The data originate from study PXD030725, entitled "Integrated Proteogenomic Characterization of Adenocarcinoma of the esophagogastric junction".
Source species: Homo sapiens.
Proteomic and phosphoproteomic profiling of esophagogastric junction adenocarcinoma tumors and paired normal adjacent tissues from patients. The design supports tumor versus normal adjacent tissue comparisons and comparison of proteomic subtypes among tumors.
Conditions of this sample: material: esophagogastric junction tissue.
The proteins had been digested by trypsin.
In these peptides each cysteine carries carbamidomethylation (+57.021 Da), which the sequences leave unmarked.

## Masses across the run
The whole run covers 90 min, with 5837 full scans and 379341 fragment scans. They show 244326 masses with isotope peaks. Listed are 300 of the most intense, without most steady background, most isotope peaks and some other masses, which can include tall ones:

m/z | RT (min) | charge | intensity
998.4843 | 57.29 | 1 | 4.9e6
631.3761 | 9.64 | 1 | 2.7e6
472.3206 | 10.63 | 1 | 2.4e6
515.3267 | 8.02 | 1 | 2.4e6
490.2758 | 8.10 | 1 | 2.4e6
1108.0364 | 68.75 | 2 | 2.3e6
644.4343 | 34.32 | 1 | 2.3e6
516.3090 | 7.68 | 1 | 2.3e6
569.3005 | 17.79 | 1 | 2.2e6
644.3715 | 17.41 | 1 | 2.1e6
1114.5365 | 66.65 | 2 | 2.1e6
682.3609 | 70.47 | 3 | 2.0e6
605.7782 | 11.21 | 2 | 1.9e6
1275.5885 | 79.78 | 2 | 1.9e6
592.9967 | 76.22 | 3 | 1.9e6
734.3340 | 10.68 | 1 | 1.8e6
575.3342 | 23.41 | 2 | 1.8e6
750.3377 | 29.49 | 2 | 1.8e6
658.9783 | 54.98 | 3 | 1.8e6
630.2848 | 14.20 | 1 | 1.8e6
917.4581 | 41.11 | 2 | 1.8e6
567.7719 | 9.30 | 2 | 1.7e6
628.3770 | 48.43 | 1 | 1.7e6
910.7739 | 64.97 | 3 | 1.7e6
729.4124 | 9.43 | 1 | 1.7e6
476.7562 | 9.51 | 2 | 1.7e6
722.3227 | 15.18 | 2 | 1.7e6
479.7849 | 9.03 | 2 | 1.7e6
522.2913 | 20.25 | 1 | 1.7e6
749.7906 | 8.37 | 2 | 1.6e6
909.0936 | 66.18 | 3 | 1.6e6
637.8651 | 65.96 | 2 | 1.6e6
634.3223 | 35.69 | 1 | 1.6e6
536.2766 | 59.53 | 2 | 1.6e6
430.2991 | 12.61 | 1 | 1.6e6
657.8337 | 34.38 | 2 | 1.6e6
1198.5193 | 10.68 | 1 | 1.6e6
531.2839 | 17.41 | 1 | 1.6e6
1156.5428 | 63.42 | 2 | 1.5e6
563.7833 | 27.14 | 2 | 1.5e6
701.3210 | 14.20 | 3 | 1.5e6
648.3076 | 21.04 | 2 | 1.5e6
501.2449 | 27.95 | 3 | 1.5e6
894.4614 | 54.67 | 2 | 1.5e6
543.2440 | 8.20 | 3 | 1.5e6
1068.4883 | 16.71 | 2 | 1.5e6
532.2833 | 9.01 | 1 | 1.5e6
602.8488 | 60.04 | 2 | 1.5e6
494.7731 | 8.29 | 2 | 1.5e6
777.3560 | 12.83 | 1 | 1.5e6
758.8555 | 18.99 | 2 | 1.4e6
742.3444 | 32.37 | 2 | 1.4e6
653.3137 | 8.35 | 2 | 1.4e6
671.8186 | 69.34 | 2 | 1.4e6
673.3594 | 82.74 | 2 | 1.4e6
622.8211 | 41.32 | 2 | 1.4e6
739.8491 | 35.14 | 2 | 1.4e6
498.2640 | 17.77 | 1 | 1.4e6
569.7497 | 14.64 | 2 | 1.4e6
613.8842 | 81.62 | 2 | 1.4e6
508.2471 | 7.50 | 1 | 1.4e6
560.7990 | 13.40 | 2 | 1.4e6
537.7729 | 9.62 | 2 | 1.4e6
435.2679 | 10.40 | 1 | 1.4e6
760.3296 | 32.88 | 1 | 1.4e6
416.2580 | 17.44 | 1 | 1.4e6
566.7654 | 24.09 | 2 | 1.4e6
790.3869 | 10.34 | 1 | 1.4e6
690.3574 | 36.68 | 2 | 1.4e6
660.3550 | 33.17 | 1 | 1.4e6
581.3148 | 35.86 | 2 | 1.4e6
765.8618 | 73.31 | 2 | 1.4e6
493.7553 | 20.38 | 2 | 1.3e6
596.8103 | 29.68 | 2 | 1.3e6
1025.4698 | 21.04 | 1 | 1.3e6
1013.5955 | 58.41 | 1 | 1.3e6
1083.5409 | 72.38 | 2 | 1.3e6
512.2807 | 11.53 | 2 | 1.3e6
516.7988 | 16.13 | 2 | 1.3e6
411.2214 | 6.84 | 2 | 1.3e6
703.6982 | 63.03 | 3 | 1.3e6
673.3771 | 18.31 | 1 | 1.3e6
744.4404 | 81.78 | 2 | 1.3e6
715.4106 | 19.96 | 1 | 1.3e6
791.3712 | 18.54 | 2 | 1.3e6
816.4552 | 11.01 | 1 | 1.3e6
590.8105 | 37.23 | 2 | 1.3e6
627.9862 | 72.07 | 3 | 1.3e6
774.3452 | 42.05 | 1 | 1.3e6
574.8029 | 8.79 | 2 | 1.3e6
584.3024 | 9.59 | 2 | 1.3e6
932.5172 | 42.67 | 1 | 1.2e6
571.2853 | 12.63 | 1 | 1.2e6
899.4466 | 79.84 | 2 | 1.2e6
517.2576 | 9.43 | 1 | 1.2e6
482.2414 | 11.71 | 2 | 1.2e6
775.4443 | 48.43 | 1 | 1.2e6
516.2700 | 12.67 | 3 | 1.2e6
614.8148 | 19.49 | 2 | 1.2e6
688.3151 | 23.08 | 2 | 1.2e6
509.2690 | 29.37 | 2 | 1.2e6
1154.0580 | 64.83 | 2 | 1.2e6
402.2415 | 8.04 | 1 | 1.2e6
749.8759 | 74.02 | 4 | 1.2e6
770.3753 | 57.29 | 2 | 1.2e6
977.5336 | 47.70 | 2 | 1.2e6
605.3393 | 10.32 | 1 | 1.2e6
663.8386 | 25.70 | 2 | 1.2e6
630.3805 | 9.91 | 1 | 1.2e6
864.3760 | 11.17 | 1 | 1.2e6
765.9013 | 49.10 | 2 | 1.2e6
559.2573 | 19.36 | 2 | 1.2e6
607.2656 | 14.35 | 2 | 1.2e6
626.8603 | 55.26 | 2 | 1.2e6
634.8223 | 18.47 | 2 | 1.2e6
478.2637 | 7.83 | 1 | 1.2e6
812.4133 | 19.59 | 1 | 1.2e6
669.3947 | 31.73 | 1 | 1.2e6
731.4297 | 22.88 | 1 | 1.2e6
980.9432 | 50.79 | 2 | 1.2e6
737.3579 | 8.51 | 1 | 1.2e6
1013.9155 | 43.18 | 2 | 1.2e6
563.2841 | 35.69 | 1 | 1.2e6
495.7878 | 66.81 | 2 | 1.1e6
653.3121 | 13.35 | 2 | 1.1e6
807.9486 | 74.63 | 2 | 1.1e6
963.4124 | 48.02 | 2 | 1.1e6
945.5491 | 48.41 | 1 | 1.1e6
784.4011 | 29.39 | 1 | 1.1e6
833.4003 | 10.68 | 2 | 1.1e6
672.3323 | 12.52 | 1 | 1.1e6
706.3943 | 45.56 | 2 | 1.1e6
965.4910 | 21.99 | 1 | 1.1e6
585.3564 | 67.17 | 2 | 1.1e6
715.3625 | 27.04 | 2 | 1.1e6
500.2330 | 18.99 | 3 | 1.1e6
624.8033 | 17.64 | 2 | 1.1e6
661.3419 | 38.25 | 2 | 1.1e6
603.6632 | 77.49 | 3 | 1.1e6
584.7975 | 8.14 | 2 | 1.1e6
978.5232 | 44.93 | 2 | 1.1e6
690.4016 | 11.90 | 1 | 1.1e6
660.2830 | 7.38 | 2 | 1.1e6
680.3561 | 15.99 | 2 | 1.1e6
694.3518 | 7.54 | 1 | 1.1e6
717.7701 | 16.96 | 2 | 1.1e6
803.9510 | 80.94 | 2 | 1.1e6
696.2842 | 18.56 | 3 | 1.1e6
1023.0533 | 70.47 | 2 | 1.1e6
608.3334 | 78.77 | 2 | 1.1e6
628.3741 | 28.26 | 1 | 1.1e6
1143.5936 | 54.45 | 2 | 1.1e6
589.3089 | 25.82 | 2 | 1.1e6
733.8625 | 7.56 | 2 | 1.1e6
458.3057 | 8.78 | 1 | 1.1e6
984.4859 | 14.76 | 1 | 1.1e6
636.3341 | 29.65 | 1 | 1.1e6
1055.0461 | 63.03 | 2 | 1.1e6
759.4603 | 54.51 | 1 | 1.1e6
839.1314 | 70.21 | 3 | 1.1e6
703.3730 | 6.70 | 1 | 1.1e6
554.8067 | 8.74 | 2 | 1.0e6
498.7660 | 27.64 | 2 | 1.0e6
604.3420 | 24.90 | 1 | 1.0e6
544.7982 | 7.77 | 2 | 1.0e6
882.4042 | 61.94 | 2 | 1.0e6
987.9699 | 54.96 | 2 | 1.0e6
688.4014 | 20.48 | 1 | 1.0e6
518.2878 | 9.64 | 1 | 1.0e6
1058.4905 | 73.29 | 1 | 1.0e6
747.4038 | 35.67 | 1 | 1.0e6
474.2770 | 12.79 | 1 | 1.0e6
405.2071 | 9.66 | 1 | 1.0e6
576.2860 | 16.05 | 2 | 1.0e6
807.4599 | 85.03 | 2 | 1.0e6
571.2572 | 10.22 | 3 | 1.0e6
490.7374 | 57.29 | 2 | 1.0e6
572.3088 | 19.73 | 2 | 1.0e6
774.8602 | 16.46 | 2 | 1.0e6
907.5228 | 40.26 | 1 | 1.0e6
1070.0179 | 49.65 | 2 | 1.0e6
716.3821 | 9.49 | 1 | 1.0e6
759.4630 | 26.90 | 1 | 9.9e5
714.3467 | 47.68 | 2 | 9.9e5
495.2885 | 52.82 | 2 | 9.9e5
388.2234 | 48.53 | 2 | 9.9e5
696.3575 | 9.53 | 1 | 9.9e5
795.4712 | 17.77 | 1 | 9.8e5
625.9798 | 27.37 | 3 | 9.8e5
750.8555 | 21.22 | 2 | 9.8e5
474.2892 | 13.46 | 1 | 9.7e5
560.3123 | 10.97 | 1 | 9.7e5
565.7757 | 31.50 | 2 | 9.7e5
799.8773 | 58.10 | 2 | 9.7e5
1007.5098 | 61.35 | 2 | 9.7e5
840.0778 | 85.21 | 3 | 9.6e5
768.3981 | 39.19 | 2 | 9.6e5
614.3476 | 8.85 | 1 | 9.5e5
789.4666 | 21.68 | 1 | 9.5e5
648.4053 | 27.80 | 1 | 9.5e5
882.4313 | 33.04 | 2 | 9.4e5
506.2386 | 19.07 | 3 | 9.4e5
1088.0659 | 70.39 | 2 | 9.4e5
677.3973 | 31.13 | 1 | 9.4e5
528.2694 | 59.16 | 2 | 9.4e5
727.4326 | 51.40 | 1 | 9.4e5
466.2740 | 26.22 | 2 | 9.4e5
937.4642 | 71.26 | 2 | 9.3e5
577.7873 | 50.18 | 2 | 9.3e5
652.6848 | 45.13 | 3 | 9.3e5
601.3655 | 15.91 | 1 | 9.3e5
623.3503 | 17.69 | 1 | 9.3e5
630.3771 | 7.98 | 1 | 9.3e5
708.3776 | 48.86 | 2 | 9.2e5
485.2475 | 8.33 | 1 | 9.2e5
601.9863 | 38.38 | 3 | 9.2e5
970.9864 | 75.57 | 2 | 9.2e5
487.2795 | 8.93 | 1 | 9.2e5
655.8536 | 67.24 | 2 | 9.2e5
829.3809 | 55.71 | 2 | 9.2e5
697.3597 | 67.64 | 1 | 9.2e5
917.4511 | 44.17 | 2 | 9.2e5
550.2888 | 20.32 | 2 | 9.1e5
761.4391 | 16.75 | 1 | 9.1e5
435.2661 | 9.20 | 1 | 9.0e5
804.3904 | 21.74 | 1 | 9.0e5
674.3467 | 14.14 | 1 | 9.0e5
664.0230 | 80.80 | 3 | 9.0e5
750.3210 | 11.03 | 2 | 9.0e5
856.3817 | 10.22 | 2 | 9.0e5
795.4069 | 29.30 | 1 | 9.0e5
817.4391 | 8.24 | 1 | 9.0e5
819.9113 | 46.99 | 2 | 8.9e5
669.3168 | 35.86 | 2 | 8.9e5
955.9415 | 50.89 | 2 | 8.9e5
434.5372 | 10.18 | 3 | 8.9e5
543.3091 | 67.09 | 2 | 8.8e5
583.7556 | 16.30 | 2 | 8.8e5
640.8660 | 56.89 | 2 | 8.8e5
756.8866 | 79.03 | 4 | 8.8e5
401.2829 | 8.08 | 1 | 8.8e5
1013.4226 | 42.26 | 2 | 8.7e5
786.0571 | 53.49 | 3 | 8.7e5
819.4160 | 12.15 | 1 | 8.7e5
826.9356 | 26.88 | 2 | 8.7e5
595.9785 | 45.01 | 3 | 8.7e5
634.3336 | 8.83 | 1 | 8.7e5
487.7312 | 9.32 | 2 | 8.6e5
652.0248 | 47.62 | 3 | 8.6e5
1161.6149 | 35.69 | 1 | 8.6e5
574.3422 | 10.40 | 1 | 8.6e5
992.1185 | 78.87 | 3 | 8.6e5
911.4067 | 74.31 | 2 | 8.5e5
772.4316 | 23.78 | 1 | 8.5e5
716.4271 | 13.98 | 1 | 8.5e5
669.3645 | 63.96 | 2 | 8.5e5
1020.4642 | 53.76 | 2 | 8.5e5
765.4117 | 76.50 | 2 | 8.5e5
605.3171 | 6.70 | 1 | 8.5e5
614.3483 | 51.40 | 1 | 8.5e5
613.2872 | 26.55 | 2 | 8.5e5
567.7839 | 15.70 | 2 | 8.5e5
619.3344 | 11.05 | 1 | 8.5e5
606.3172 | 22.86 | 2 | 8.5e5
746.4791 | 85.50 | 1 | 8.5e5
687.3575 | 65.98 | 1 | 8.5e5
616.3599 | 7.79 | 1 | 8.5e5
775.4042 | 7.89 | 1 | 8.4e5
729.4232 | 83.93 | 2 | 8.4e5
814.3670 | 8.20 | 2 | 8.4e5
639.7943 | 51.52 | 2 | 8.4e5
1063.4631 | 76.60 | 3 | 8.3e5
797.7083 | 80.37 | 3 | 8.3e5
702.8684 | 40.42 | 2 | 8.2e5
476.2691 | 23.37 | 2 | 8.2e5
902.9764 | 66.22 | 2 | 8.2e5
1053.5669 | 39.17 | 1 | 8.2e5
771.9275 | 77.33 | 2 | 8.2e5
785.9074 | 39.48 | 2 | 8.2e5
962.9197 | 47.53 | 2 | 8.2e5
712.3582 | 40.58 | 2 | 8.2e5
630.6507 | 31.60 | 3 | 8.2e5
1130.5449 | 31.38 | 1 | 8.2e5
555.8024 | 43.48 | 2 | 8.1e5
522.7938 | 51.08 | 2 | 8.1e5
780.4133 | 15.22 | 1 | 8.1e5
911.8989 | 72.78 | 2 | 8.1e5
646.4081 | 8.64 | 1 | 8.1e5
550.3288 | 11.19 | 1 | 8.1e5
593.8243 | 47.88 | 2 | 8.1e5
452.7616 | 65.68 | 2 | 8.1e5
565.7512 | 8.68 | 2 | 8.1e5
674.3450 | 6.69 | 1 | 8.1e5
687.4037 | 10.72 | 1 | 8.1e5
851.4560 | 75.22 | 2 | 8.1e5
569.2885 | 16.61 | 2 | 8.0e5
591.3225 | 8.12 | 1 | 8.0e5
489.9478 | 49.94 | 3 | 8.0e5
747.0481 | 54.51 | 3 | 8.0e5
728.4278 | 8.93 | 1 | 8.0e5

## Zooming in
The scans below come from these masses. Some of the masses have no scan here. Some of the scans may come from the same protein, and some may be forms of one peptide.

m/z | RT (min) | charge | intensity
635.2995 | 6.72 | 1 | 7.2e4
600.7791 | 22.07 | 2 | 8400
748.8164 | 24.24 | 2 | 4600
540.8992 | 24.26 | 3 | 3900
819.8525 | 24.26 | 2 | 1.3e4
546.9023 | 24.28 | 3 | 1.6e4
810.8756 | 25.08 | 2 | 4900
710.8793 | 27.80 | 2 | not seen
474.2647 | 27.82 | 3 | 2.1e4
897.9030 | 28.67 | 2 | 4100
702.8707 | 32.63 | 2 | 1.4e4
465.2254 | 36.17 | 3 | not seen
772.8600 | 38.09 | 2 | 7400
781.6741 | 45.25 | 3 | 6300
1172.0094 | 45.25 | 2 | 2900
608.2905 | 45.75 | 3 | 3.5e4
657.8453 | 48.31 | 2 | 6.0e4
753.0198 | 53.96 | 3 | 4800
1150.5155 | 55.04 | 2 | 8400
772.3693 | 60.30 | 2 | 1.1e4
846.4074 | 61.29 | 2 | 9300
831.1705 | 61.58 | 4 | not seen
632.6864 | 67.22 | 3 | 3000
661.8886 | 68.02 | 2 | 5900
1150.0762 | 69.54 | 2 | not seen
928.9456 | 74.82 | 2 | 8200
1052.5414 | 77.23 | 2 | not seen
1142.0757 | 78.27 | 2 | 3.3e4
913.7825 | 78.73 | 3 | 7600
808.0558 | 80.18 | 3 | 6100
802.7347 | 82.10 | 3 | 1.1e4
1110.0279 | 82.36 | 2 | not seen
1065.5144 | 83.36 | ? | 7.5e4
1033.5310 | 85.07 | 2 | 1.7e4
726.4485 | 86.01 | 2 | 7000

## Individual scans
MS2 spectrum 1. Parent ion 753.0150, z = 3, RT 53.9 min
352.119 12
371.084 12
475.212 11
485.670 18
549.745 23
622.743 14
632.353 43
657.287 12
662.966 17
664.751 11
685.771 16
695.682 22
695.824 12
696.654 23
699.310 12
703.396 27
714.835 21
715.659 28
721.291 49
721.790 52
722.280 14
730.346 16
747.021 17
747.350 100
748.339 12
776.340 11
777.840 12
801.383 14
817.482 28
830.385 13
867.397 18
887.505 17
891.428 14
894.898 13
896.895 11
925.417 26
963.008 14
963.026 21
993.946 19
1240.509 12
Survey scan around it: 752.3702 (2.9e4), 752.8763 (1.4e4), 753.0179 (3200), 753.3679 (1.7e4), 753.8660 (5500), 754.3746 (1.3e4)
Sequence: IGTHN[+0.9840]GTFHCDEALACALLR
Reliability: 80%
Not ruled out: none of these (confidence 20%)
Source protein: MYG1 exonuclease (MYG1, Q9HB07), if the peptide is right
Fragment annotation: {"y5": 632.35, "y6": 703.40, "y8": 887.51, "y12++": 714.84, "y15++": 867.40, "b12++": 685.77, "b13++": 721.29, "b14++": 777.84, "y14-NH3++": 830.39, "b9-NH3++": 475.21, "prec-H2O+++": 747.02, "prec-NH3+++": 747.35, "b13++ isotope": 721.79}

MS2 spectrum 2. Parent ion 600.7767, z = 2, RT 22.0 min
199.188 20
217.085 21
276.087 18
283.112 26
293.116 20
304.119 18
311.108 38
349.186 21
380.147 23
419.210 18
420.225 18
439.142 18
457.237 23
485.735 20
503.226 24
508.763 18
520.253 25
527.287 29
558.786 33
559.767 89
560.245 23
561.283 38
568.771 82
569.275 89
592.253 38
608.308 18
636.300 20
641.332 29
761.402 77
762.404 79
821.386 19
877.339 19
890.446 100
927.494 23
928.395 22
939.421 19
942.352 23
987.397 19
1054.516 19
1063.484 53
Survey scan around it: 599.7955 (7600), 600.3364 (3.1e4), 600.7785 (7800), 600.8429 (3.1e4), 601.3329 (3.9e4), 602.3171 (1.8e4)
Sequence: M[+15.9949]YETVDEGLK
Reliability: 90%
Not ruled out: none in contention
Source protein: Protein O-glucosyltransferase 3 (POGLUT3, Q7Z4H8)
Fragment annotation: {"y5": 561.28, "y7": 761.40, "y8": 890.45, "b2": 311.11, "a2": 283.11, "prec-NH3++": 592.25}

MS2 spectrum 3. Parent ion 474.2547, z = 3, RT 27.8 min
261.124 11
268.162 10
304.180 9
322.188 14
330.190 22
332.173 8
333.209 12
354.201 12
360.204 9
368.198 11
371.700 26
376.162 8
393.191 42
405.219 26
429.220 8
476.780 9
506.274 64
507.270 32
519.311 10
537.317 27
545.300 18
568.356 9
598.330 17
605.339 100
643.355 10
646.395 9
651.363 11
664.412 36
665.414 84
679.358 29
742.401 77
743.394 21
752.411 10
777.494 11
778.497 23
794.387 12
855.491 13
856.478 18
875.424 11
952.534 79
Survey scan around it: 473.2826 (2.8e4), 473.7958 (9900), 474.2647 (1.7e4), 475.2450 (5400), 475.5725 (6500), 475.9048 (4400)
Sequence: M[+15.9949]LAHPLHVISMR
Reliability: 99%
Not ruled out: none in contention
Source protein: Mitochondrial carrier homolog 1 (MTCH1, Q9NZJ7)
Fragment annotation: {"y3": 393.19, "y4": 506.27, "y5": 605.34, "y6": 742.40, "y6++": 371.70, "y7": 855.49, "y8": 952.53, "y9++": 545.30, "b2": 261.12, "b6": 679.36, "y3-NH3": 376.16, "b3-CH4SO": 268.16, "a6": 651.36, "LAH internal": 322.19}

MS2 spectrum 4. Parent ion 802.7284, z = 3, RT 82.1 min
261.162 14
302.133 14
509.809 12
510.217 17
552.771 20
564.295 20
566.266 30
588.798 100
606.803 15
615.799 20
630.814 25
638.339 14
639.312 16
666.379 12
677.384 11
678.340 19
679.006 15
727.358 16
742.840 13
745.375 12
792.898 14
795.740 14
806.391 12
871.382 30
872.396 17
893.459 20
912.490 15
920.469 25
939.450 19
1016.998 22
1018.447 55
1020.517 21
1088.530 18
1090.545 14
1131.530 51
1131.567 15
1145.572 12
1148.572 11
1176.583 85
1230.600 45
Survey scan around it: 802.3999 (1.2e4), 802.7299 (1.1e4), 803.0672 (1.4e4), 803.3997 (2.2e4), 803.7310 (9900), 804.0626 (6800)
Sequence: MHITLCDFIVPWDTLSTTQK
Reliability: 90%
Not ruled out: none in contention
Source protein: Metalloproteinase inhibitor 2 (TIMP2, P16035)
Fragment annotation: {"y5": 564.30, "y6": 677.38, "y8": 893.46, "y10": 1176.58, "y10++": 588.80, "y11++": 638.34, "b7": 871.38, "b8": 1018.45, "b9": 1131.53, "b9++": 566.27, "b10": 1230.60, "b10++": 615.80, "b10-H2O++": 606.80}

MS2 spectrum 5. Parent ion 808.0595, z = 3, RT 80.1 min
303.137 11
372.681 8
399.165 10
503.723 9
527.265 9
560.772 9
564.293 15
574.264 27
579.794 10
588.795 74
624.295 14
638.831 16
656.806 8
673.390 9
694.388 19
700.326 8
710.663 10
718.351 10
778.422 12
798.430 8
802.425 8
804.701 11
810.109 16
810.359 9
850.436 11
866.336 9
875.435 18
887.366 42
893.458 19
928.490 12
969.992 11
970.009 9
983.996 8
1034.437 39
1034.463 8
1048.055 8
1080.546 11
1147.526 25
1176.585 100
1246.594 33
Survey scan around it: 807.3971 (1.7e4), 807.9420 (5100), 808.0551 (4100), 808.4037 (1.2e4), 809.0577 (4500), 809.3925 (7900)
Compared with scan 4, the neutral mass is about 15.99 Da heavier. Shared peaks include scan 4's y5, y8, y10 and y10++. Moved by the same mass, divided by the ion's charge: scan 4's b7 to 887.37, b8 to 1034.44, b9 to 1147.53, b9++ to 574.26, b10 to 1246.59.
Sequence: M[+15.9949]HITLCDFIVPWDTLSTTQK
Reliability: 90%
Not ruled out: none in contention
Source protein: Metalloproteinase inhibitor 2 (TIMP2, P16035)
Fragment annotation: {"y5": 564.29, "y7": 778.42, "y8": 893.46, "y10": 1176.59, "y10++": 588.80, "b7": 887.37, "b8": 1034.44, "b9": 1147.53, "b9++": 574.26, "b10": 1246.59, "y8-H2O": 875.44, "y10-H2O++": 579.79, "PWD internal": 399.17, "PWDTLS internal": 700.33}

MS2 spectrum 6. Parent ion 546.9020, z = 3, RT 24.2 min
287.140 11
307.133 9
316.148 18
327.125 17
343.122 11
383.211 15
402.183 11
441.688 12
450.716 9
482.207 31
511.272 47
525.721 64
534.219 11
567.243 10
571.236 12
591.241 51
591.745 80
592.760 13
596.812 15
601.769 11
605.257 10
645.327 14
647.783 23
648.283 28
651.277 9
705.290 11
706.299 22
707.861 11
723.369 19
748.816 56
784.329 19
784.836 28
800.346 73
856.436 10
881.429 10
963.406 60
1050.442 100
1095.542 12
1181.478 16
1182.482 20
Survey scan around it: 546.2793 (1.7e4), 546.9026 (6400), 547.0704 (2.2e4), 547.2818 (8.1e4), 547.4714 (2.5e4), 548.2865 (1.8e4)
Sequence: AASDLMSYCEQHAR
Reliability: 99%
Not ruled out: none in contention
Source protein: Guanine nucleotide-binding protein G(I)/G(S)/G(O) subunit gamma-7 (GNG7, O60262)
Fragment annotation: {"y3": 383.21, "y4": 511.27, "y6": 800.35, "y7": 963.41, "y7++": 482.21, "y8": 1050.44, "y8++": 525.72, "y9": 1181.48, "y9++": 591.24, "y10++": 647.78, "y11++": 705.29, "y12++": 748.82, "y13++": 784.33, "b4-H2O": 327.13, "SDL internal": 316.15, "y10++ isotope": 648.28, "y13++ isotope": 784.84, "y9 isotope": 1182.48}

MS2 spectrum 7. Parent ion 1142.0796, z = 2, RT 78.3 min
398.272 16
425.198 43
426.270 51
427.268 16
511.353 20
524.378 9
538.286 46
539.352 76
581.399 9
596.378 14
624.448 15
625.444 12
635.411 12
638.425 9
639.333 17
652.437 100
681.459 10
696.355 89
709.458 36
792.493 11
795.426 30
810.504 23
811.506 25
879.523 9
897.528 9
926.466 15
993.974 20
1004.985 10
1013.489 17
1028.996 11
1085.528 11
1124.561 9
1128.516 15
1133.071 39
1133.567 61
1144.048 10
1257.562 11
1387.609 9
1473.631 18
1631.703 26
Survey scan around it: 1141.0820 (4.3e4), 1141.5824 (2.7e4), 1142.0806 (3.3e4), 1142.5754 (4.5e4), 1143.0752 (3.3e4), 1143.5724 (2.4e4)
Sequence: LLAQLLGTSEEDSMVGTLYDK
Reliability: 99%
Not ruled out: none in contention
Source protein: MYG1 exonuclease (MYG1, Q9HB07)
Fragment annotation: {"y3": 425.20, "y4": 538.29, "y5": 639.33, "y6": 696.36, "y7": 795.43, "y8": 926.47, "y9": 1013.49, "y10": 1128.52, "y11": 1257.56, "y13": 1473.63, "y15": 1631.70, "y19++": 1029.00, "y20++": 1085.53, "b4": 426.27, "b5": 539.35, "b6": 652.44, "b7": 709.46, "b8": 810.50, "b9": 897.53, "b6-NH3": 635.41, "b8-H2O": 792.49, "b9-H2O": 879.52, "a4": 398.27, "a7": 681.46, "prec-H2O++": 1133.07, "prec-NH3++": 1133.57}

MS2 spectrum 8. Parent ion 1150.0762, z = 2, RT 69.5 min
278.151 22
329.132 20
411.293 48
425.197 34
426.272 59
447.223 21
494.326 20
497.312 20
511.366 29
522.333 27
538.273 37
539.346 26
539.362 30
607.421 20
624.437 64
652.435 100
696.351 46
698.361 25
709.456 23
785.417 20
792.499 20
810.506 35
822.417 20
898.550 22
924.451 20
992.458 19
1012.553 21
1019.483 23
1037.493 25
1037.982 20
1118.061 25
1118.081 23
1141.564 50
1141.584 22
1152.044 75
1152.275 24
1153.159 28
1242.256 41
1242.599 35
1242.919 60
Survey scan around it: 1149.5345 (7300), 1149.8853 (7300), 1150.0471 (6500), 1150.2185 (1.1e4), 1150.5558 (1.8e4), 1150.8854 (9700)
Compared with scan 7, the neutral mass is about 15.99 Da heavier. The peaks in common include scan 7's b4, b5, b6, b7, b8, y3, y4 and y6.
Sequence: LLAQLLGTSEEDSM[+15.9949]VGTLYDK
Reliability: 90%
Not ruled out: none in contention
Source protein: MYG1 exonuclease (MYG1, Q9HB07)
Fragment annotation: {"y3": 425.20, "y4": 538.27, "y6": 696.35, "b4": 426.27, "b5": 539.36, "b6": 652.44, "b7": 709.46, "b8": 810.51, "y8-H2O": 924.45, "y18-H2O++": 992.46, "b5-NH3": 522.33, "b8-H2O": 792.50, "a6": 624.44, "prec-CH4SO++": 1118.06, "prec-NH3++": 1141.56}

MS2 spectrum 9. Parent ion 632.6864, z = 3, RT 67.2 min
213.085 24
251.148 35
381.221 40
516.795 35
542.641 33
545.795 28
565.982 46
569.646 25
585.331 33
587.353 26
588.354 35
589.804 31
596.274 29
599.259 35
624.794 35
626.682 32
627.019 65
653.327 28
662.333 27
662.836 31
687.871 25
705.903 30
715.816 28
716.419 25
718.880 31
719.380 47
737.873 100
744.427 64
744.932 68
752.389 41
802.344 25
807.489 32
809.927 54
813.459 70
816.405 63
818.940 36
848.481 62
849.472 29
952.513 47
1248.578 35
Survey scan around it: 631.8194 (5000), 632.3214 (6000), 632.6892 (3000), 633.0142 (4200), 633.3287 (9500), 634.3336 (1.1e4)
Sequence: SLAHLETLSHSFILSLK
Reliability: 99%
Not ruled out: none in contention
Source protein: NBAS subunit of NRZ tethering complex (NBAS, A2RRP1)
Fragment annotation: {"y7": 807.49, "y13++": 744.43, "y15++": 848.48, "y15+++": 565.98, "b7": 752.39, "b9": 952.51, "b12++": 662.33, "b13++": 718.88, "b15++": 818.94, "b12-H2O++": 653.33, "b15-H2O++": 809.93, "prec-H2O+++": 626.68, "prec-NH3+++": 627.02, "b12++ isotope": 662.84, "b13++ isotope": 719.38, "y13++ isotope": 744.93}

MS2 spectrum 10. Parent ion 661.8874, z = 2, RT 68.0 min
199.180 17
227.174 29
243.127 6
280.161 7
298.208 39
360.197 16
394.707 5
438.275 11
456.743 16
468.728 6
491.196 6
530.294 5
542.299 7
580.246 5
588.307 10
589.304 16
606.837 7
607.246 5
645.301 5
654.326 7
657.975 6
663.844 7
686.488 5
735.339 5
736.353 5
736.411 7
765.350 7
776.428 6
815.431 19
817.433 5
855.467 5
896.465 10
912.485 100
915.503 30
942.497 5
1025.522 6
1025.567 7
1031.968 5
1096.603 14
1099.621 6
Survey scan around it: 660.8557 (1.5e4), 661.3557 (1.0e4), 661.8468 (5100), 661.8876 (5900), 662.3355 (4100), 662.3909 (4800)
Sequence: LLALPQVLDANR
Reliability: 99%
Not ruled out: none in contention
Source protein: NBAS subunit of NRZ tethering complex (NBAS, A2RRP1)
Fragment annotation: {"y3": 360.20, "y5": 588.31, "y7": 815.43, "y8": 912.49, "y8++": 456.74, "y9": 1025.57, "y10": 1096.60, "b2": 227.17, "b3": 298.21, "a2": 199.18}

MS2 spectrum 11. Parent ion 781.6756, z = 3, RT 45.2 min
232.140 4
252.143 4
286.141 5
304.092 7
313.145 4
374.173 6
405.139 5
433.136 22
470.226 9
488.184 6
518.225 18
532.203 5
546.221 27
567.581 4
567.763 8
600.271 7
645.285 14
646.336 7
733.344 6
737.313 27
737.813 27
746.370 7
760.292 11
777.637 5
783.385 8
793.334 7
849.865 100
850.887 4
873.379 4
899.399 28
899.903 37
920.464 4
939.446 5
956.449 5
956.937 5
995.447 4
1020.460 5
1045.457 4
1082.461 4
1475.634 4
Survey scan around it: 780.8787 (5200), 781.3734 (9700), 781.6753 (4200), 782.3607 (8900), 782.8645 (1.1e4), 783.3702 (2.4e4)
Sequence: DGMELVPQPEDSTAICQCHR
Reliability: 90%
Not ruled out: none in contention
Source protein: Protein O-glucosyltransferase 3 (POGLUT3, Q7Z4H8)
Fragment annotation: {"y4": 600.27, "y5": 760.29, "y6": 873.38, "y8": 1045.46, "y12++": 737.31, "y14++": 849.87, "y15++": 899.40, "y17++": 1020.46, "b3": 304.09, "b4": 433.14, "b5": 546.22, "b6": 645.29, "a4": 405.14, "a5": 518.23, "MEL internal": 374.17, "y12++ isotope": 737.81, "y15++ isotope": 899.90}

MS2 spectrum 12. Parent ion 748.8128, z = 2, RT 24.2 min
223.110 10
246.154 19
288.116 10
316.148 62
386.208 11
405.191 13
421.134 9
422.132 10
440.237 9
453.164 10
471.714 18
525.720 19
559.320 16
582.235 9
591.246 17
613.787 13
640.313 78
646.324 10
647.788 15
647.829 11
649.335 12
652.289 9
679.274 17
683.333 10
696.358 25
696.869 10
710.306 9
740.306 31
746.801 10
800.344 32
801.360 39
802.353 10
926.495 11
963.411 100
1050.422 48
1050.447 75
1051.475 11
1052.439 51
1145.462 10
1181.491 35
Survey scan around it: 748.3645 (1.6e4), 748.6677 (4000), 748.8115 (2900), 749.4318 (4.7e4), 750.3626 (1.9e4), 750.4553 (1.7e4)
Compared with scan 6, this peptide measures about 142.07 Da lighter. The peaks in common include scan 6's y6, y7, y8, y8++, y9, y9++ and y10++.
Sequence: SDLMSYCEQHAR
Reliability: 99%
Not ruled out: none in contention
Source protein: Guanine nucleotide-binding protein G(I)/G(S)/G(O) subunit gamma-7 (GNG7, O60262)
Fragment annotation: {"y2": 246.15, "y5": 640.31, "y6": 800.34, "y7": 963.41, "y8": 1050.45, "y8++": 525.72, "y9": 1181.49, "y9++": 591.25, "y10++": 647.79, "b3": 316.15, "y9-H2O++": 582.24, "b6-H2O": 679.27, "prec-NH3++": 740.31}

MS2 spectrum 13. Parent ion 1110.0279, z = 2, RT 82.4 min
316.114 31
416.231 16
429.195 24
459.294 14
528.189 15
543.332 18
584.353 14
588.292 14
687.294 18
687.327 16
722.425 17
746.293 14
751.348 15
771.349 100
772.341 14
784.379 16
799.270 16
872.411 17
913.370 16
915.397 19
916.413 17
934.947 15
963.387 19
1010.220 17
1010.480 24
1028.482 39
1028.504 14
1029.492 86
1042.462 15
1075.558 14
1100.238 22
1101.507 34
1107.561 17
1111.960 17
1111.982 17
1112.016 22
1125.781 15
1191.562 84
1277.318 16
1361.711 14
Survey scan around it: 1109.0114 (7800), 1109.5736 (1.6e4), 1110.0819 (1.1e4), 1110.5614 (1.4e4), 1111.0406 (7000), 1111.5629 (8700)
Sequence: DEALDQVSGIPGCIFVHASGF
Reliability: 80%
Not ruled out: none of these (confidence 20%)
Source protein: MYG1 exonuclease (MYG1, Q9HB07), if the peptide is right
Fragment annotation: {"y11": 1191.56, "b3": 316.11, "b4": 429.20, "b7": 771.35, "b9": 915.40, "b10": 1028.48, "b10-H2O": 1010.48, "prec-NH3++": 1101.51}

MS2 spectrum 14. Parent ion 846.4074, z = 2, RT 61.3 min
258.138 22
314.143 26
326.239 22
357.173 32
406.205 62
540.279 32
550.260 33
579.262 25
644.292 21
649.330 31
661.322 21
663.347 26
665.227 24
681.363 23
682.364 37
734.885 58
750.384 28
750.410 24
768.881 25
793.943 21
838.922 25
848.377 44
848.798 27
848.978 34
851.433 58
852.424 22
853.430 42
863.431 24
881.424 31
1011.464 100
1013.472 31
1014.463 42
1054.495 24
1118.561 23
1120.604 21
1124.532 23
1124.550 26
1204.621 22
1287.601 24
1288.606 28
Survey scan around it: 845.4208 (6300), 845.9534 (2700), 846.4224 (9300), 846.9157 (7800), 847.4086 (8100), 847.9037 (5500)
Sequence: GSLFYLCTTSGVCVK
Reliability: 99%
Not ruled out: none in contention
Source protein: Armadillo repeat-containing X-linked protein 2 (ARMCX2, Q7L311)
Fragment annotation: {"y6": 649.33, "y7": 750.38, "y8": 851.43, "y9": 1011.46, "y10": 1124.55, "y11": 1287.60, "b6": 681.36, "b6-H2O": 663.35, "y11 isotope": 1288.61}

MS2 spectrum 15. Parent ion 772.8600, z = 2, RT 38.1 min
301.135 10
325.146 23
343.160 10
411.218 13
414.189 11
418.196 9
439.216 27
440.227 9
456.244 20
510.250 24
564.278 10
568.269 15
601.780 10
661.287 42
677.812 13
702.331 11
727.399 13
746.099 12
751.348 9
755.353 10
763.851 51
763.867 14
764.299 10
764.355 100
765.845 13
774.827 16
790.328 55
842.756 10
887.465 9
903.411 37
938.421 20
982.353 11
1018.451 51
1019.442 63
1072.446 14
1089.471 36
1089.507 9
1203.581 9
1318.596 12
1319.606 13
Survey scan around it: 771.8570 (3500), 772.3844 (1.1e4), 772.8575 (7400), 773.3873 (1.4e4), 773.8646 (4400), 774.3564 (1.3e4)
Sequence: QVDIADIENEENR
Reliability: 99%
Not ruled out: none in contention
Source protein: NBAS subunit of NRZ tethering complex (NBAS, A2RRP1)
Fragment annotation: {"y3": 418.20, "y5": 661.29, "y6": 790.33, "y7": 903.41, "y8": 1018.45, "y9": 1089.47, "y10++": 601.78, "b3": 343.16, "b4": 456.24, "y9-NH3": 1072.45, "b3-H2O": 325.15, "b4-NH3": 439.22, "b5-NH3": 510.25, "prec-H2O++": 763.85, "prec-NH3++": 764.36}

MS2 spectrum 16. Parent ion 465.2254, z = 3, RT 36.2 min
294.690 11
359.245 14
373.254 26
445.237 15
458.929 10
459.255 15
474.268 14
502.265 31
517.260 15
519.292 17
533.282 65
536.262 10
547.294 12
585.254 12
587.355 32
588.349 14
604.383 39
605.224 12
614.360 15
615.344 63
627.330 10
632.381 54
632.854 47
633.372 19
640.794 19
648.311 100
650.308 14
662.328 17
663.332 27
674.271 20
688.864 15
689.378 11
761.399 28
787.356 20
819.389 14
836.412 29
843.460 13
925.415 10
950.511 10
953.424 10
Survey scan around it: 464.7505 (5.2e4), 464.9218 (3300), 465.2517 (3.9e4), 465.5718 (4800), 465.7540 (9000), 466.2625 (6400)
Sequence: LENIHLAGQMMH
Reliability: 55%
Not ruled out: none of these (confidence 45%)
Source protein: NBAS subunit of NRZ tethering complex (NBAS, A2RRP1), if the peptide is right
Fragment annotation: {"y6": 674.27, "y7": 787.36, "y11++": 640.79}

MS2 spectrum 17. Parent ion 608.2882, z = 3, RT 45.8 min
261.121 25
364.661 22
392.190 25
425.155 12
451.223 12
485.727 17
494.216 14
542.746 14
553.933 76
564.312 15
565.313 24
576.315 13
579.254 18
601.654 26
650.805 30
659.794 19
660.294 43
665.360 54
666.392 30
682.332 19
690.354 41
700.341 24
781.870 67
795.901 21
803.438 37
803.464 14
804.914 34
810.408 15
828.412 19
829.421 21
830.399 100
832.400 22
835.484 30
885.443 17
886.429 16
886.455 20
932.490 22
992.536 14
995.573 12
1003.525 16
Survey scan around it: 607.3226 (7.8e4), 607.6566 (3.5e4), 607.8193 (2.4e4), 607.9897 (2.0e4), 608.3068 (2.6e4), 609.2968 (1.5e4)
Sequence: YPYVCHAELNAIMNK
Reliability: 99%
Not ruled out: none in contention
Source protein: Deoxycytidylate deaminase (DCTD, P32321)
Fragment annotation: {"y3": 392.19, "y5": 576.32, "y6": 690.35, "y7": 803.44, "y8": 932.49, "y9": 1003.53, "y11++": 650.81, "y12++": 700.34, "y14++": 830.40, "y14+++": 553.93, "b2": 261.12, "b11++": 659.79}
Further peaks fit a co-eluting peptide: LVARPEPATGYTLEFR [z=3] - y4 564.31, y5 665.36, b6 666.39, y7 885.44

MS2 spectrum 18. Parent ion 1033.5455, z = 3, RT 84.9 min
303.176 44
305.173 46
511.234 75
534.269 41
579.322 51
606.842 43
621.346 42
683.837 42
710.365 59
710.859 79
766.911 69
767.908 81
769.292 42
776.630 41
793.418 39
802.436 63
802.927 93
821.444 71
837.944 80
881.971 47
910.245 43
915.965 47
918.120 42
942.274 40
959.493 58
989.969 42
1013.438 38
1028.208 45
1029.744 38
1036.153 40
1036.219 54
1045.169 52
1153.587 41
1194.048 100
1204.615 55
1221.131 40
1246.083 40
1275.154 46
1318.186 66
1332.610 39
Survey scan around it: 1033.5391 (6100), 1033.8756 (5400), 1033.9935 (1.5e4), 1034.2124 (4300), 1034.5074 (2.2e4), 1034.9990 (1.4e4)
Sequence: ALTHCPPSSIELLLAASSSLQTEILYQR
Reliability: 55%
Not ruled out: none of these (confidence 45%)
Source protein: NBAS subunit of NRZ tethering complex (NBAS, A2RRP1), if the peptide is right
Fragment annotation: {"y2": 303.18, "y4": 579.32, "y6": 821.44, "b13++": 710.37, "b14++": 766.91, "b16++": 837.94, "b15-H2O++": 793.42, "b18-H2O++": 915.97, "b19-H2O++": 959.49}

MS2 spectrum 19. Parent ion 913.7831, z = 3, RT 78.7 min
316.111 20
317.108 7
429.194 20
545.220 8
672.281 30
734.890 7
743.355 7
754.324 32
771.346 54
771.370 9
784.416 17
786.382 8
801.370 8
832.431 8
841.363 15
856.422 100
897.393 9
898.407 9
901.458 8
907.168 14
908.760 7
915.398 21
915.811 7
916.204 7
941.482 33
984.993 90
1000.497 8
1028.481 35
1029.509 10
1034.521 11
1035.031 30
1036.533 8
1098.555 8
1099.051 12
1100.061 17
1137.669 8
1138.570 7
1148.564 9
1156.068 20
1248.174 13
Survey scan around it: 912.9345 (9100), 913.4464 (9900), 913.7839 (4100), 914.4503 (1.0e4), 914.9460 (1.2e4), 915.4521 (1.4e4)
Sequence: DEALDQVSGIPGCIFVHASGFIGGHR
Reliability: 90%
Not ruled out: none in contention
Source protein: MYG1 exonuclease (MYG1, Q9HB07)
Fragment annotation: {"y9": 901.46, "y16++": 856.42, "y18++": 941.48, "y19++": 984.99, "y20++": 1034.52, "y21++": 1098.56, "y22++": 1156.07, "b3": 316.11, "b4": 429.19, "b6": 672.28, "b7": 771.35, "b9": 915.40, "b10": 1028.48, "b7-NH3": 754.32, "b8-NH3": 841.36, "b9-H2O": 897.39, "b22-H2O++": 1148.56, "a7": 743.36, "y21++ isotope": 1099.05}

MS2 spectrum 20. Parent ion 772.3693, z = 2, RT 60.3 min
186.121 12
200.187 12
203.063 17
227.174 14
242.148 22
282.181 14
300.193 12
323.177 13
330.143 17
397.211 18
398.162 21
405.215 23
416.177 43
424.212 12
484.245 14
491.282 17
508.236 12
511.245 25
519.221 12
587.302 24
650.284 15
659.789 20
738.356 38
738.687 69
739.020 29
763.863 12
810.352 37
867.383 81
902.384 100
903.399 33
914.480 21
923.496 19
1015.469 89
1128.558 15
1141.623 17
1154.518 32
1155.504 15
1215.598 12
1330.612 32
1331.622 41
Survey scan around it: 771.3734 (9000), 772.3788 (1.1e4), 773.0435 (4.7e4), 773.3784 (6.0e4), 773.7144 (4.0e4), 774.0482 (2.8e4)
Sequence: NVDSILEDYANYK
Reliability: 99%
Not ruled out: none in contention
Source protein: Mortality factor 4-like protein 1 (MORF4L1, Q9UBU8)
Fragment annotation: {"y3": 424.21, "y7": 902.38, "y8": 1015.47, "y8++": 508.24, "y9": 1128.56, "y10": 1215.60, "y11": 1330.61, "b4": 416.18, "b4-H2O": 398.16, "b5-H2O": 511.25, "a2": 186.12, "prec-NH3++": 763.86, "y11 isotope": 1331.62}

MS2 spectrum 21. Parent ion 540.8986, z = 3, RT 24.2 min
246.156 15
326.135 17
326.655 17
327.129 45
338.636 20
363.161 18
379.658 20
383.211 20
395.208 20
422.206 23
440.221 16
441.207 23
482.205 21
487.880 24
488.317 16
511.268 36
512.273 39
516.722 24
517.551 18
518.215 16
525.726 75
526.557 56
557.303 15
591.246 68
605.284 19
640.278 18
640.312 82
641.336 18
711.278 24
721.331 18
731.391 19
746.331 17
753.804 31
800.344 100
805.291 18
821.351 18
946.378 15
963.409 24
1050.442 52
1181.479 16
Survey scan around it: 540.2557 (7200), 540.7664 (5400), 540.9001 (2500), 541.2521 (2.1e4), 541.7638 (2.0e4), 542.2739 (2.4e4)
Sequence: AASD[-18.0106]LMSYCEQHAR
Reliability: 45%
Not ruled out: AAS[-18.0106]DLMSYCEQHAR (confidence 40%); none of these (confidence 15%)
These differ only in where the modification sits.
Source protein: Guanine nucleotide-binding protein G(I)/G(S)/G(O) subunit gamma-7 (GNG7, O60262)
Fragment annotation (top candidate): {"y2": 246.16, "y3": 383.21, "y4": 511.27, "y5": 640.31, "y6": 800.34, "y7": 963.41, "y7++": 482.21, "y8": 1050.44, "y8++": 525.73, "y9": 1181.48, "y9++": 591.25, "b4": 327.13, "b5": 440.22, "b8": 821.35, "y7-NH3": 946.38, "y8-H2O++": 516.72, "b5-H2O": 422.21, "b7-H2O": 640.28}

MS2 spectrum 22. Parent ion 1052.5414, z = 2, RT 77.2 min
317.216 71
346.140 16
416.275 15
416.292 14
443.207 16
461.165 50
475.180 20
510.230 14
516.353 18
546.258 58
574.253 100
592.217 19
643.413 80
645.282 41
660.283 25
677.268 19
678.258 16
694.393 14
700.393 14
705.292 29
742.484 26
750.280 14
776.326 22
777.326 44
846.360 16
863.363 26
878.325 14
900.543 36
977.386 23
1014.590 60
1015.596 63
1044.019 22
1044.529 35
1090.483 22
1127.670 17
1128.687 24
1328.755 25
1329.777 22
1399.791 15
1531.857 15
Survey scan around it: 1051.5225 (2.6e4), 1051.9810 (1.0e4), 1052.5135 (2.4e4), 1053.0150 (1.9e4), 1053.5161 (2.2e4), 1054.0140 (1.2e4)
Sequence: VMDDIMASNLNSAVQVVGLK
Reliability: 99%
Not ruled out: none in contention
Source protein: Armadillo repeat-containing X-linked protein 2 (ARMCX2, Q7L311)
Fragment annotation: {"y3": 317.22, "y4": 416.29, "y6": 643.41, "y7": 742.48, "y9": 900.54, "y10": 1014.59, "y11": 1127.67, "y13": 1328.76, "y14": 1399.79, "y14++": 700.39, "b3": 346.14, "b4": 461.17, "b5": 574.25, "b6": 705.29, "b7": 776.33, "b8": 863.36, "b10": 1090.48, "a5": 546.26, "prec-NH3++": 1044.02, "MDDI internal": 475.18, "y10 isotope": 1015.60, "prec-NH3++ isotope": 1044.53}

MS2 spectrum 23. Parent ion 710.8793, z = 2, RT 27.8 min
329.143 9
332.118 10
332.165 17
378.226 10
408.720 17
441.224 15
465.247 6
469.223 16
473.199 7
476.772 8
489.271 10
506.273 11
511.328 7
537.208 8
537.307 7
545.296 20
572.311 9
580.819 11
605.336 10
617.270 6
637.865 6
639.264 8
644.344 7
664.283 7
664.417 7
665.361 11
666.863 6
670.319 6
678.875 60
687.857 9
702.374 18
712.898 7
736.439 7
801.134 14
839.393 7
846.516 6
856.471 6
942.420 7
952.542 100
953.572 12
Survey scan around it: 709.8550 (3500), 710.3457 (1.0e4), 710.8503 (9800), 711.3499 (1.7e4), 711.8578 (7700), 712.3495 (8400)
The same neutral mass as scan 3, at another charge and at about the same time. The peaks in common include that scan's y4, y5, y8 and y9++.
Sequence: M[+15.9949]LAHPLHVISMR
Reliability: 90%
Not ruled out: none in contention
Source protein: Mitochondrial carrier homolog 1 (MTCH1, Q9NZJ7)
Fragment annotation: {"y4": 506.27, "y5": 605.34, "y8": 952.54, "y8++": 476.77, "y9++": 545.30, "y10++": 580.82, "b3": 332.17, "b4": 469.22, "b7++": 408.72, "y10-NH3++": 572.31, "a4": 441.22, "prec-CH4SO++": 678.88, "prec-NH3++": 702.37}

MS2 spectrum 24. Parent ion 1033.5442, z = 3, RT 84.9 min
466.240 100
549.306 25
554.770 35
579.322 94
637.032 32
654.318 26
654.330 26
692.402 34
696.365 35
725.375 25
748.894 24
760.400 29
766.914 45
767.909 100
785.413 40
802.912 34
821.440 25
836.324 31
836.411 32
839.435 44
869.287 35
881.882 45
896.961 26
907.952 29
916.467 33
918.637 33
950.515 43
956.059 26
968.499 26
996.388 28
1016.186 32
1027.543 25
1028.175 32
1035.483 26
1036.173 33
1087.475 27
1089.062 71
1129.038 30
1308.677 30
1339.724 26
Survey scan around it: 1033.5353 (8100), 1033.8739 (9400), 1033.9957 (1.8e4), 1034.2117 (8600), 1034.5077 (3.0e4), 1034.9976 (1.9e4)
Sequence: ALTHCPPSSIELLLAASSSLQTEILYQR
Reliability: 70%
Not ruled out: PVSEQIVSFYRVNEVQRFEYSRPIR (confidence 10%); none of these (confidence 20%)
The evidence is split between these peptides.
Source protein: NBAS subunit of NRZ tethering complex (NBAS, A2RRP1), if the peptide is right
Fragment annotation (top candidate): {"y3": 466.24, "y4": 579.32, "y5": 692.40, "y6": 821.44, "b14++": 766.91, "b19++": 968.50, "b21++": 1089.06, "b25-NH3++": 1308.68, "prec-H2O+++": 1027.54}

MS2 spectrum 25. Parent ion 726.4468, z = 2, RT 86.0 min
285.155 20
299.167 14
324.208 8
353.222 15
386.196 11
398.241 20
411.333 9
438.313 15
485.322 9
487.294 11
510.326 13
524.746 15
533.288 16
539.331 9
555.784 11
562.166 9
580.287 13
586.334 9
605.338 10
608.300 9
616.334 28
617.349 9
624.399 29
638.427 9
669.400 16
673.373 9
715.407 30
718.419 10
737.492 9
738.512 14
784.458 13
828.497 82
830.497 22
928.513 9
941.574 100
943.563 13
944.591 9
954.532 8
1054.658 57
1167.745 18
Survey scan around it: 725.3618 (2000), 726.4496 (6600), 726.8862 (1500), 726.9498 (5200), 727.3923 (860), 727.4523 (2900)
Sequence: GQVLILLVEQALR
Reliability: 99%
Not ruled out: none in contention
Source protein: NBAS subunit of NRZ tethering complex (NBAS, A2RRP1)
Fragment annotation: {"y4": 487.29, "y5": 616.33, "y6": 715.41, "y7": 828.50, "y8": 941.57, "y9": 1054.66, "y10": 1167.75, "b3": 285.16, "b4": 398.24, "b6": 624.40, "b7": 737.49}

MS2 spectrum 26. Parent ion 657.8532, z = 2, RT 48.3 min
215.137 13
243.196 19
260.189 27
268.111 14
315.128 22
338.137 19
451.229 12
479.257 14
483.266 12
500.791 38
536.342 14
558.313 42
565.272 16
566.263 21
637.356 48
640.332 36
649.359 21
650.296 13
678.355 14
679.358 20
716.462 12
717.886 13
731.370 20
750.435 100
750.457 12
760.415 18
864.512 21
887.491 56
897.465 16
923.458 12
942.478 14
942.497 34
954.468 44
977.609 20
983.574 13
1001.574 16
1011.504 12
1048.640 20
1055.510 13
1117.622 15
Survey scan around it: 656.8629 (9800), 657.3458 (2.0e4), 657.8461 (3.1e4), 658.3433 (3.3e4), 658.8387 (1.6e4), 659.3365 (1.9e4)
Sequence: AQDLHLFETLK
Reliability: 99%
Not ruled out: none in contention
Source protein: NBAS subunit of NRZ tethering complex (NBAS, A2RRP1)
Fragment annotation: {"y5": 637.36, "y6": 750.44, "y7": 887.49, "y8++": 500.79, "y9++": 558.31, "b3": 315.13, "b5": 565.27, "b6": 678.36, "b8": 954.47, "b9": 1055.51, "TL internal": 215.14, "DLHL internal": 479.26}

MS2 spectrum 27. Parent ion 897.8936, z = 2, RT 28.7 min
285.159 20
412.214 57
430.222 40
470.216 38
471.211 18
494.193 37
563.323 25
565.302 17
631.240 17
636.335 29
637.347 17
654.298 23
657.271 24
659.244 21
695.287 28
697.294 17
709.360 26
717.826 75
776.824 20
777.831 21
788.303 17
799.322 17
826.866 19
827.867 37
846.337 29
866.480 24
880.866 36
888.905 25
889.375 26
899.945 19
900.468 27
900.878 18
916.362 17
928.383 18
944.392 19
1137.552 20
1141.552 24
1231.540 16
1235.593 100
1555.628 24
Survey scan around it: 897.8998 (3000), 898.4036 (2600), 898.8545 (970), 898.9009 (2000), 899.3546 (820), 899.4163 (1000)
Sequence: AASMHCQELMATGYPK
Reliability: 90%
Not ruled out: none in contention
Source protein: NBAS subunit of NRZ tethering complex (NBAS, A2RRP1)
Fragment annotation: {"y5": 565.30, "y6": 636.34, "y10": 1137.55, "y12++": 717.83, "y14++": 826.87, "b12-H2O++": 657.27, "prec-H2O++": 888.91, "prec-NH3++": 889.38}

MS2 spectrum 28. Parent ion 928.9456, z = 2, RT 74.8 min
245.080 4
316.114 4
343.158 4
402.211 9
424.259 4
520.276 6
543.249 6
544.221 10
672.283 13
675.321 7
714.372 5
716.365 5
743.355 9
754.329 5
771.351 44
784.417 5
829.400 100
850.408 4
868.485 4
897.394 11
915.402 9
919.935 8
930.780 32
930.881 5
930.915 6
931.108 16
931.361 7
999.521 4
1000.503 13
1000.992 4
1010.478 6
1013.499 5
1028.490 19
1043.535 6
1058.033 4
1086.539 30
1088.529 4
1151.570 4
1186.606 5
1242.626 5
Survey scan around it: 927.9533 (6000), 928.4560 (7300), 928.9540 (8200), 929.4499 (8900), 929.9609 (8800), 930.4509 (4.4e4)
Compared with scan 19, this peptide measures about 882.45 Da lighter. The peaks in common include that scan's b3, b6, b7, b9 and b10.
Sequence: DEALDQVSGIPGCIFVH
Reliability: 99%
Not ruled out: none in contention
Source protein: MYG1 exonuclease (MYG1, Q9HB07)
Fragment annotation: {"y3": 402.21, "y5": 675.32, "y7": 829.40, "y9": 999.52, "y10": 1086.54, "b2": 245.08, "b3": 316.11, "b5": 544.22, "b6": 672.28, "b7": 771.35, "b9": 915.40, "b10": 1028.49, "b7-NH3": 754.33, "b9-H2O": 897.39, "b10-H2O": 1010.48, "a7": 743.36, "prec-H2O++": 919.94, "DQV internal": 343.16}

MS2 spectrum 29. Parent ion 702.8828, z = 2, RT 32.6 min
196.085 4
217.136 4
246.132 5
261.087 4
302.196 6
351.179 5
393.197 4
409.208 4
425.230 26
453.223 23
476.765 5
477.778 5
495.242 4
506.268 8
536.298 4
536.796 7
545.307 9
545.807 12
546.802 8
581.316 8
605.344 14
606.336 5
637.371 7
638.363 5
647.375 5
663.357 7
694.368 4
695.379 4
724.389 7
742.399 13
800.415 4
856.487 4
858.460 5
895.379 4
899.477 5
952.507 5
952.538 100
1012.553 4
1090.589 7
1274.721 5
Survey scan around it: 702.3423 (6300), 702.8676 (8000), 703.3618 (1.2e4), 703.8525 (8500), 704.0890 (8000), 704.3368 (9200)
Against scan 3, this peptide measures about 15.99 Da lighter. Recurring here: that scan's y3, y4, y5, y6, y8 and y9++. Moved by the same mass: that scan's b6 to 663.36.
Sequence: MLAHPLHVISMR
Reliability: 99%
Not ruled out: none in contention
Source protein: Mitochondrial carrier homolog 1 (MTCH1, Q9NZJ7)
Fragment annotation: {"y3": 393.20, "y4": 506.27, "y5": 605.34, "y6": 742.40, "y8": 952.54, "y8++": 476.77, "y9++": 545.31, "y11++": 637.37, "b4": 453.22, "b6": 663.36, "b7": 800.42, "b8": 899.48, "b9": 1012.55, "y6-H2O": 724.39, "y9-H2O++": 536.30, "y9-NH3++": 536.80, "a2": 217.14, "a4": 425.23, "prec-NH3++": 694.37, "y9++ isotope": 545.81}

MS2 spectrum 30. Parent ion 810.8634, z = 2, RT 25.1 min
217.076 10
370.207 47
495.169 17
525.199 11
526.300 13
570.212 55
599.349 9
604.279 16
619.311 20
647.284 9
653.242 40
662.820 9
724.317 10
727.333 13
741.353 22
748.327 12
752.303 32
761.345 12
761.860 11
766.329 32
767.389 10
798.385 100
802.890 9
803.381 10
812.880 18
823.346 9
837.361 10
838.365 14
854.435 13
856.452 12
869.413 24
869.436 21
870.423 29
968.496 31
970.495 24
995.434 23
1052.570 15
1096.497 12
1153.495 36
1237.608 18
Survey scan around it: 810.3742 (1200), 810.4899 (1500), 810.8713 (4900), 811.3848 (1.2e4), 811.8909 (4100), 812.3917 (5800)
Sequence: SASDYEVAPPEYHR
Reliability: 35%
Not ruled out: none of these (confidence 65%)
Source protein: Mortality factor 4-like protein 1 (MORF4L1, Q9UBU8), if the peptide is right
Fragment annotation: {"y4": 604.28, "y6": 798.39, "y7": 869.44, "y8": 968.50, "b6": 653.24, "b7": 752.30, "b8": 823.35, "a7": 724.32, "SDYE internal": 495.17}

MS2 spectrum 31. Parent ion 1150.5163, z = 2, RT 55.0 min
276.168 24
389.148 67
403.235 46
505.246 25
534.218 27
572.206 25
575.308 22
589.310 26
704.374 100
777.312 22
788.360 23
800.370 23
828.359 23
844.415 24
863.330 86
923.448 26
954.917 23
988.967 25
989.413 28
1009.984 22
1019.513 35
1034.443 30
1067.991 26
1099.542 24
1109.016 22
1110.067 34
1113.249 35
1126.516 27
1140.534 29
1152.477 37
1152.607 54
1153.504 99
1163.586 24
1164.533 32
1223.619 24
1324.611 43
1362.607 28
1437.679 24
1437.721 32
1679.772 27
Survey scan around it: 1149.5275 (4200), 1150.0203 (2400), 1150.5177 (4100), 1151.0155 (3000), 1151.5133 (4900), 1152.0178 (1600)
Sequence: SWDVCSQLGQSEGYQDLATR
Reliability: 90%
Not ruled out: none in contention
Source protein: NBAS subunit of NRZ tethering complex (NBAS, A2RRP1)
Fragment annotation: {"y2": 276.17, "y5": 575.31, "y8": 923.45, "y12": 1324.61, "y13": 1437.68, "b3": 389.15, "b7": 863.33}

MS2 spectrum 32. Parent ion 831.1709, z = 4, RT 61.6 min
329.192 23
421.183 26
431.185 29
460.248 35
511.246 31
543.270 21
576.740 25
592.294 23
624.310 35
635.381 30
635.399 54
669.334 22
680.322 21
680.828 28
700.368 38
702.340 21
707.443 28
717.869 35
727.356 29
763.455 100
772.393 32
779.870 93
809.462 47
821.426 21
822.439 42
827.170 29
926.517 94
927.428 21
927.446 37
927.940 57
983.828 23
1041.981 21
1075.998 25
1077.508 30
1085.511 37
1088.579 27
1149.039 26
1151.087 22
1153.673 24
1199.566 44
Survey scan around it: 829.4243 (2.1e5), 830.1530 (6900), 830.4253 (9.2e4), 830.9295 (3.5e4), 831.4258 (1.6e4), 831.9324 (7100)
Sequence: FERPQYAEILADHPDAPMSQVYGAPHLLR
Reliability: 60%
Not ruled out: none of these (confidence 40%)
Source protein: Mortality factor 4-like protein 1 (MORF4L1, Q9UBU8), if the peptide is right
Fragment annotation: {"y5": 635.40, "y7": 763.46, "y8": 926.52, "y21++": 1151.09, "b8++": 511.25, "b16++": 927.45, "b20++": 1149.04, "b19-H2O++": 1076.00, "ADHP internal": 421.18, "b16++ isotope": 927.94}

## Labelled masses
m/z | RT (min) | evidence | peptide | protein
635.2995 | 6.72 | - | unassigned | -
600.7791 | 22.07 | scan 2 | M[+15.9949]YETVDEGLK | POGLUT3
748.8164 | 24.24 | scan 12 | SDLMSYCEQHAR | GNG7
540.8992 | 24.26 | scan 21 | AASD[-18.0106]LMSYCEQHAR (site uncertain) | GNG7
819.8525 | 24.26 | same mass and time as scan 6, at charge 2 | AASDLMSYCEQHAR | GNG7
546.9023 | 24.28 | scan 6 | AASDLMSYCEQHAR | GNG7
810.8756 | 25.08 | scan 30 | SASDYEVAPPEYHR (only a guess) | MORF4L1, if the peptide is right
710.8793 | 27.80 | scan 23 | M[+15.9949]LAHPLHVISMR | MTCH1
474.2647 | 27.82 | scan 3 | M[+15.9949]LAHPLHVISMR | MTCH1
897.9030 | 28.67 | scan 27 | AASMHCQELMATGYPK | NBAS
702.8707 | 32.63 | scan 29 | MLAHPLHVISMR | MTCH1
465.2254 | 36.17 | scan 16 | LENIHLAGQMMH (uncertain) | NBAS, if the peptide is right
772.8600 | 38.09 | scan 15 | QVDIADIENEENR | NBAS
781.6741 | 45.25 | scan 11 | DGMELVPQPEDSTAICQCHR | POGLUT3
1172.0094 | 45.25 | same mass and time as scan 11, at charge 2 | DGMELVPQPEDSTAICQCHR | POGLUT3
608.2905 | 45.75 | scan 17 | YPYVCHAELNAIMNK | DCTD
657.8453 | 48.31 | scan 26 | AQDLHLFETLK | NBAS
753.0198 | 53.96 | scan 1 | IGTHN[+0.9840]GTFHCDEALACALLR (uncertain) | MYG1, if the peptide is right
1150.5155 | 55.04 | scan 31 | SWDVCSQLGQSEGYQDLATR | NBAS
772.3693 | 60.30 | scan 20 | NVDSILEDYANYK | MORF4L1
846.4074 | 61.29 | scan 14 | GSLFYLCTTSGVCVK | ARMCX2
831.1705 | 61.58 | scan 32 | FERPQYAEILADHPDAPMSQVYGAPHLLR (uncertain) | MORF4L1, if the peptide is right
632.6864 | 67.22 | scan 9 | SLAHLETLSHSFILSLK | NBAS
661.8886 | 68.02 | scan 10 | LLALPQVLDANR | NBAS
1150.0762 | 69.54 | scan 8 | LLAQLLGTSEEDSM[+15.9949]VGTLYDK | MYG1
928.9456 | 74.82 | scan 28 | DEALDQVSGIPGCIFVH | MYG1
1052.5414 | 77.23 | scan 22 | VMDDIMASNLNSAVQVVGLK | ARMCX2
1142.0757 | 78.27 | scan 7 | LLAQLLGTSEEDSMVGTLYDK | MYG1
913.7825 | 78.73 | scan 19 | DEALDQVSGIPGCIFVHASGFIGGHR | MYG1
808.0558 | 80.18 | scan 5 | M[+15.9949]HITLCDFIVPWDTLSTTQK | TIMP2
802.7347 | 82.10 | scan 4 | MHITLCDFIVPWDTLSTTQK | TIMP2
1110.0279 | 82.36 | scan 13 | DEALDQVSGIPGCIFVHASGF (uncertain) | MYG1, if the peptide is right
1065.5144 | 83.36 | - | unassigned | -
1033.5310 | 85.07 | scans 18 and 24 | ALTHCPPSSIELLLAASSSLQTEILYQR (uncertain) | NBAS, if the peptide is right
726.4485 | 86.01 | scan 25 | GQVLILLVEQALR | NBAS

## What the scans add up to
- Scans 2 and 11: 2 peptides of Protein O-glucosyltransferase 3 (POGLUT3, Q7Z4H8). These scans cover residues 106-115 and 480-499 of its 507 residues.
- Scans 6, 12 and 21: 2 peptides of Guanine nucleotide-binding protein G(I)/G(S)/G(O) subunit gamma-7 (GNG7, O60262). These scans cover residues 31-44 of its 68 residues.
- Scans 7, 8, 19 and 28: 3 peptides of MYG1 exonuclease (MYG1, Q9HB07). These scans cover residues 143-163 and 328-353 of its 376 residues. Scans 1 and 13 may belong here too.
- Scans 9, 10, 15, 25, 26, 27 and 31: 7 peptides of NBAS subunit of NRZ tethering complex (NBAS, A2RRP1). These scans cover residues 1281-1293, 1299-1334, 1548-1559, 1723-1733, 1961-1977 and 2144-2156 of its 2371 residues. Scans 16, 18 and 24 may belong here too.
- Scans 14 and 22: 2 peptides of Armadillo repeat-containing X-linked protein 2 (ARMCX2, Q7L311). These scans cover residues 472-491 and 594-608 of its 632 residues.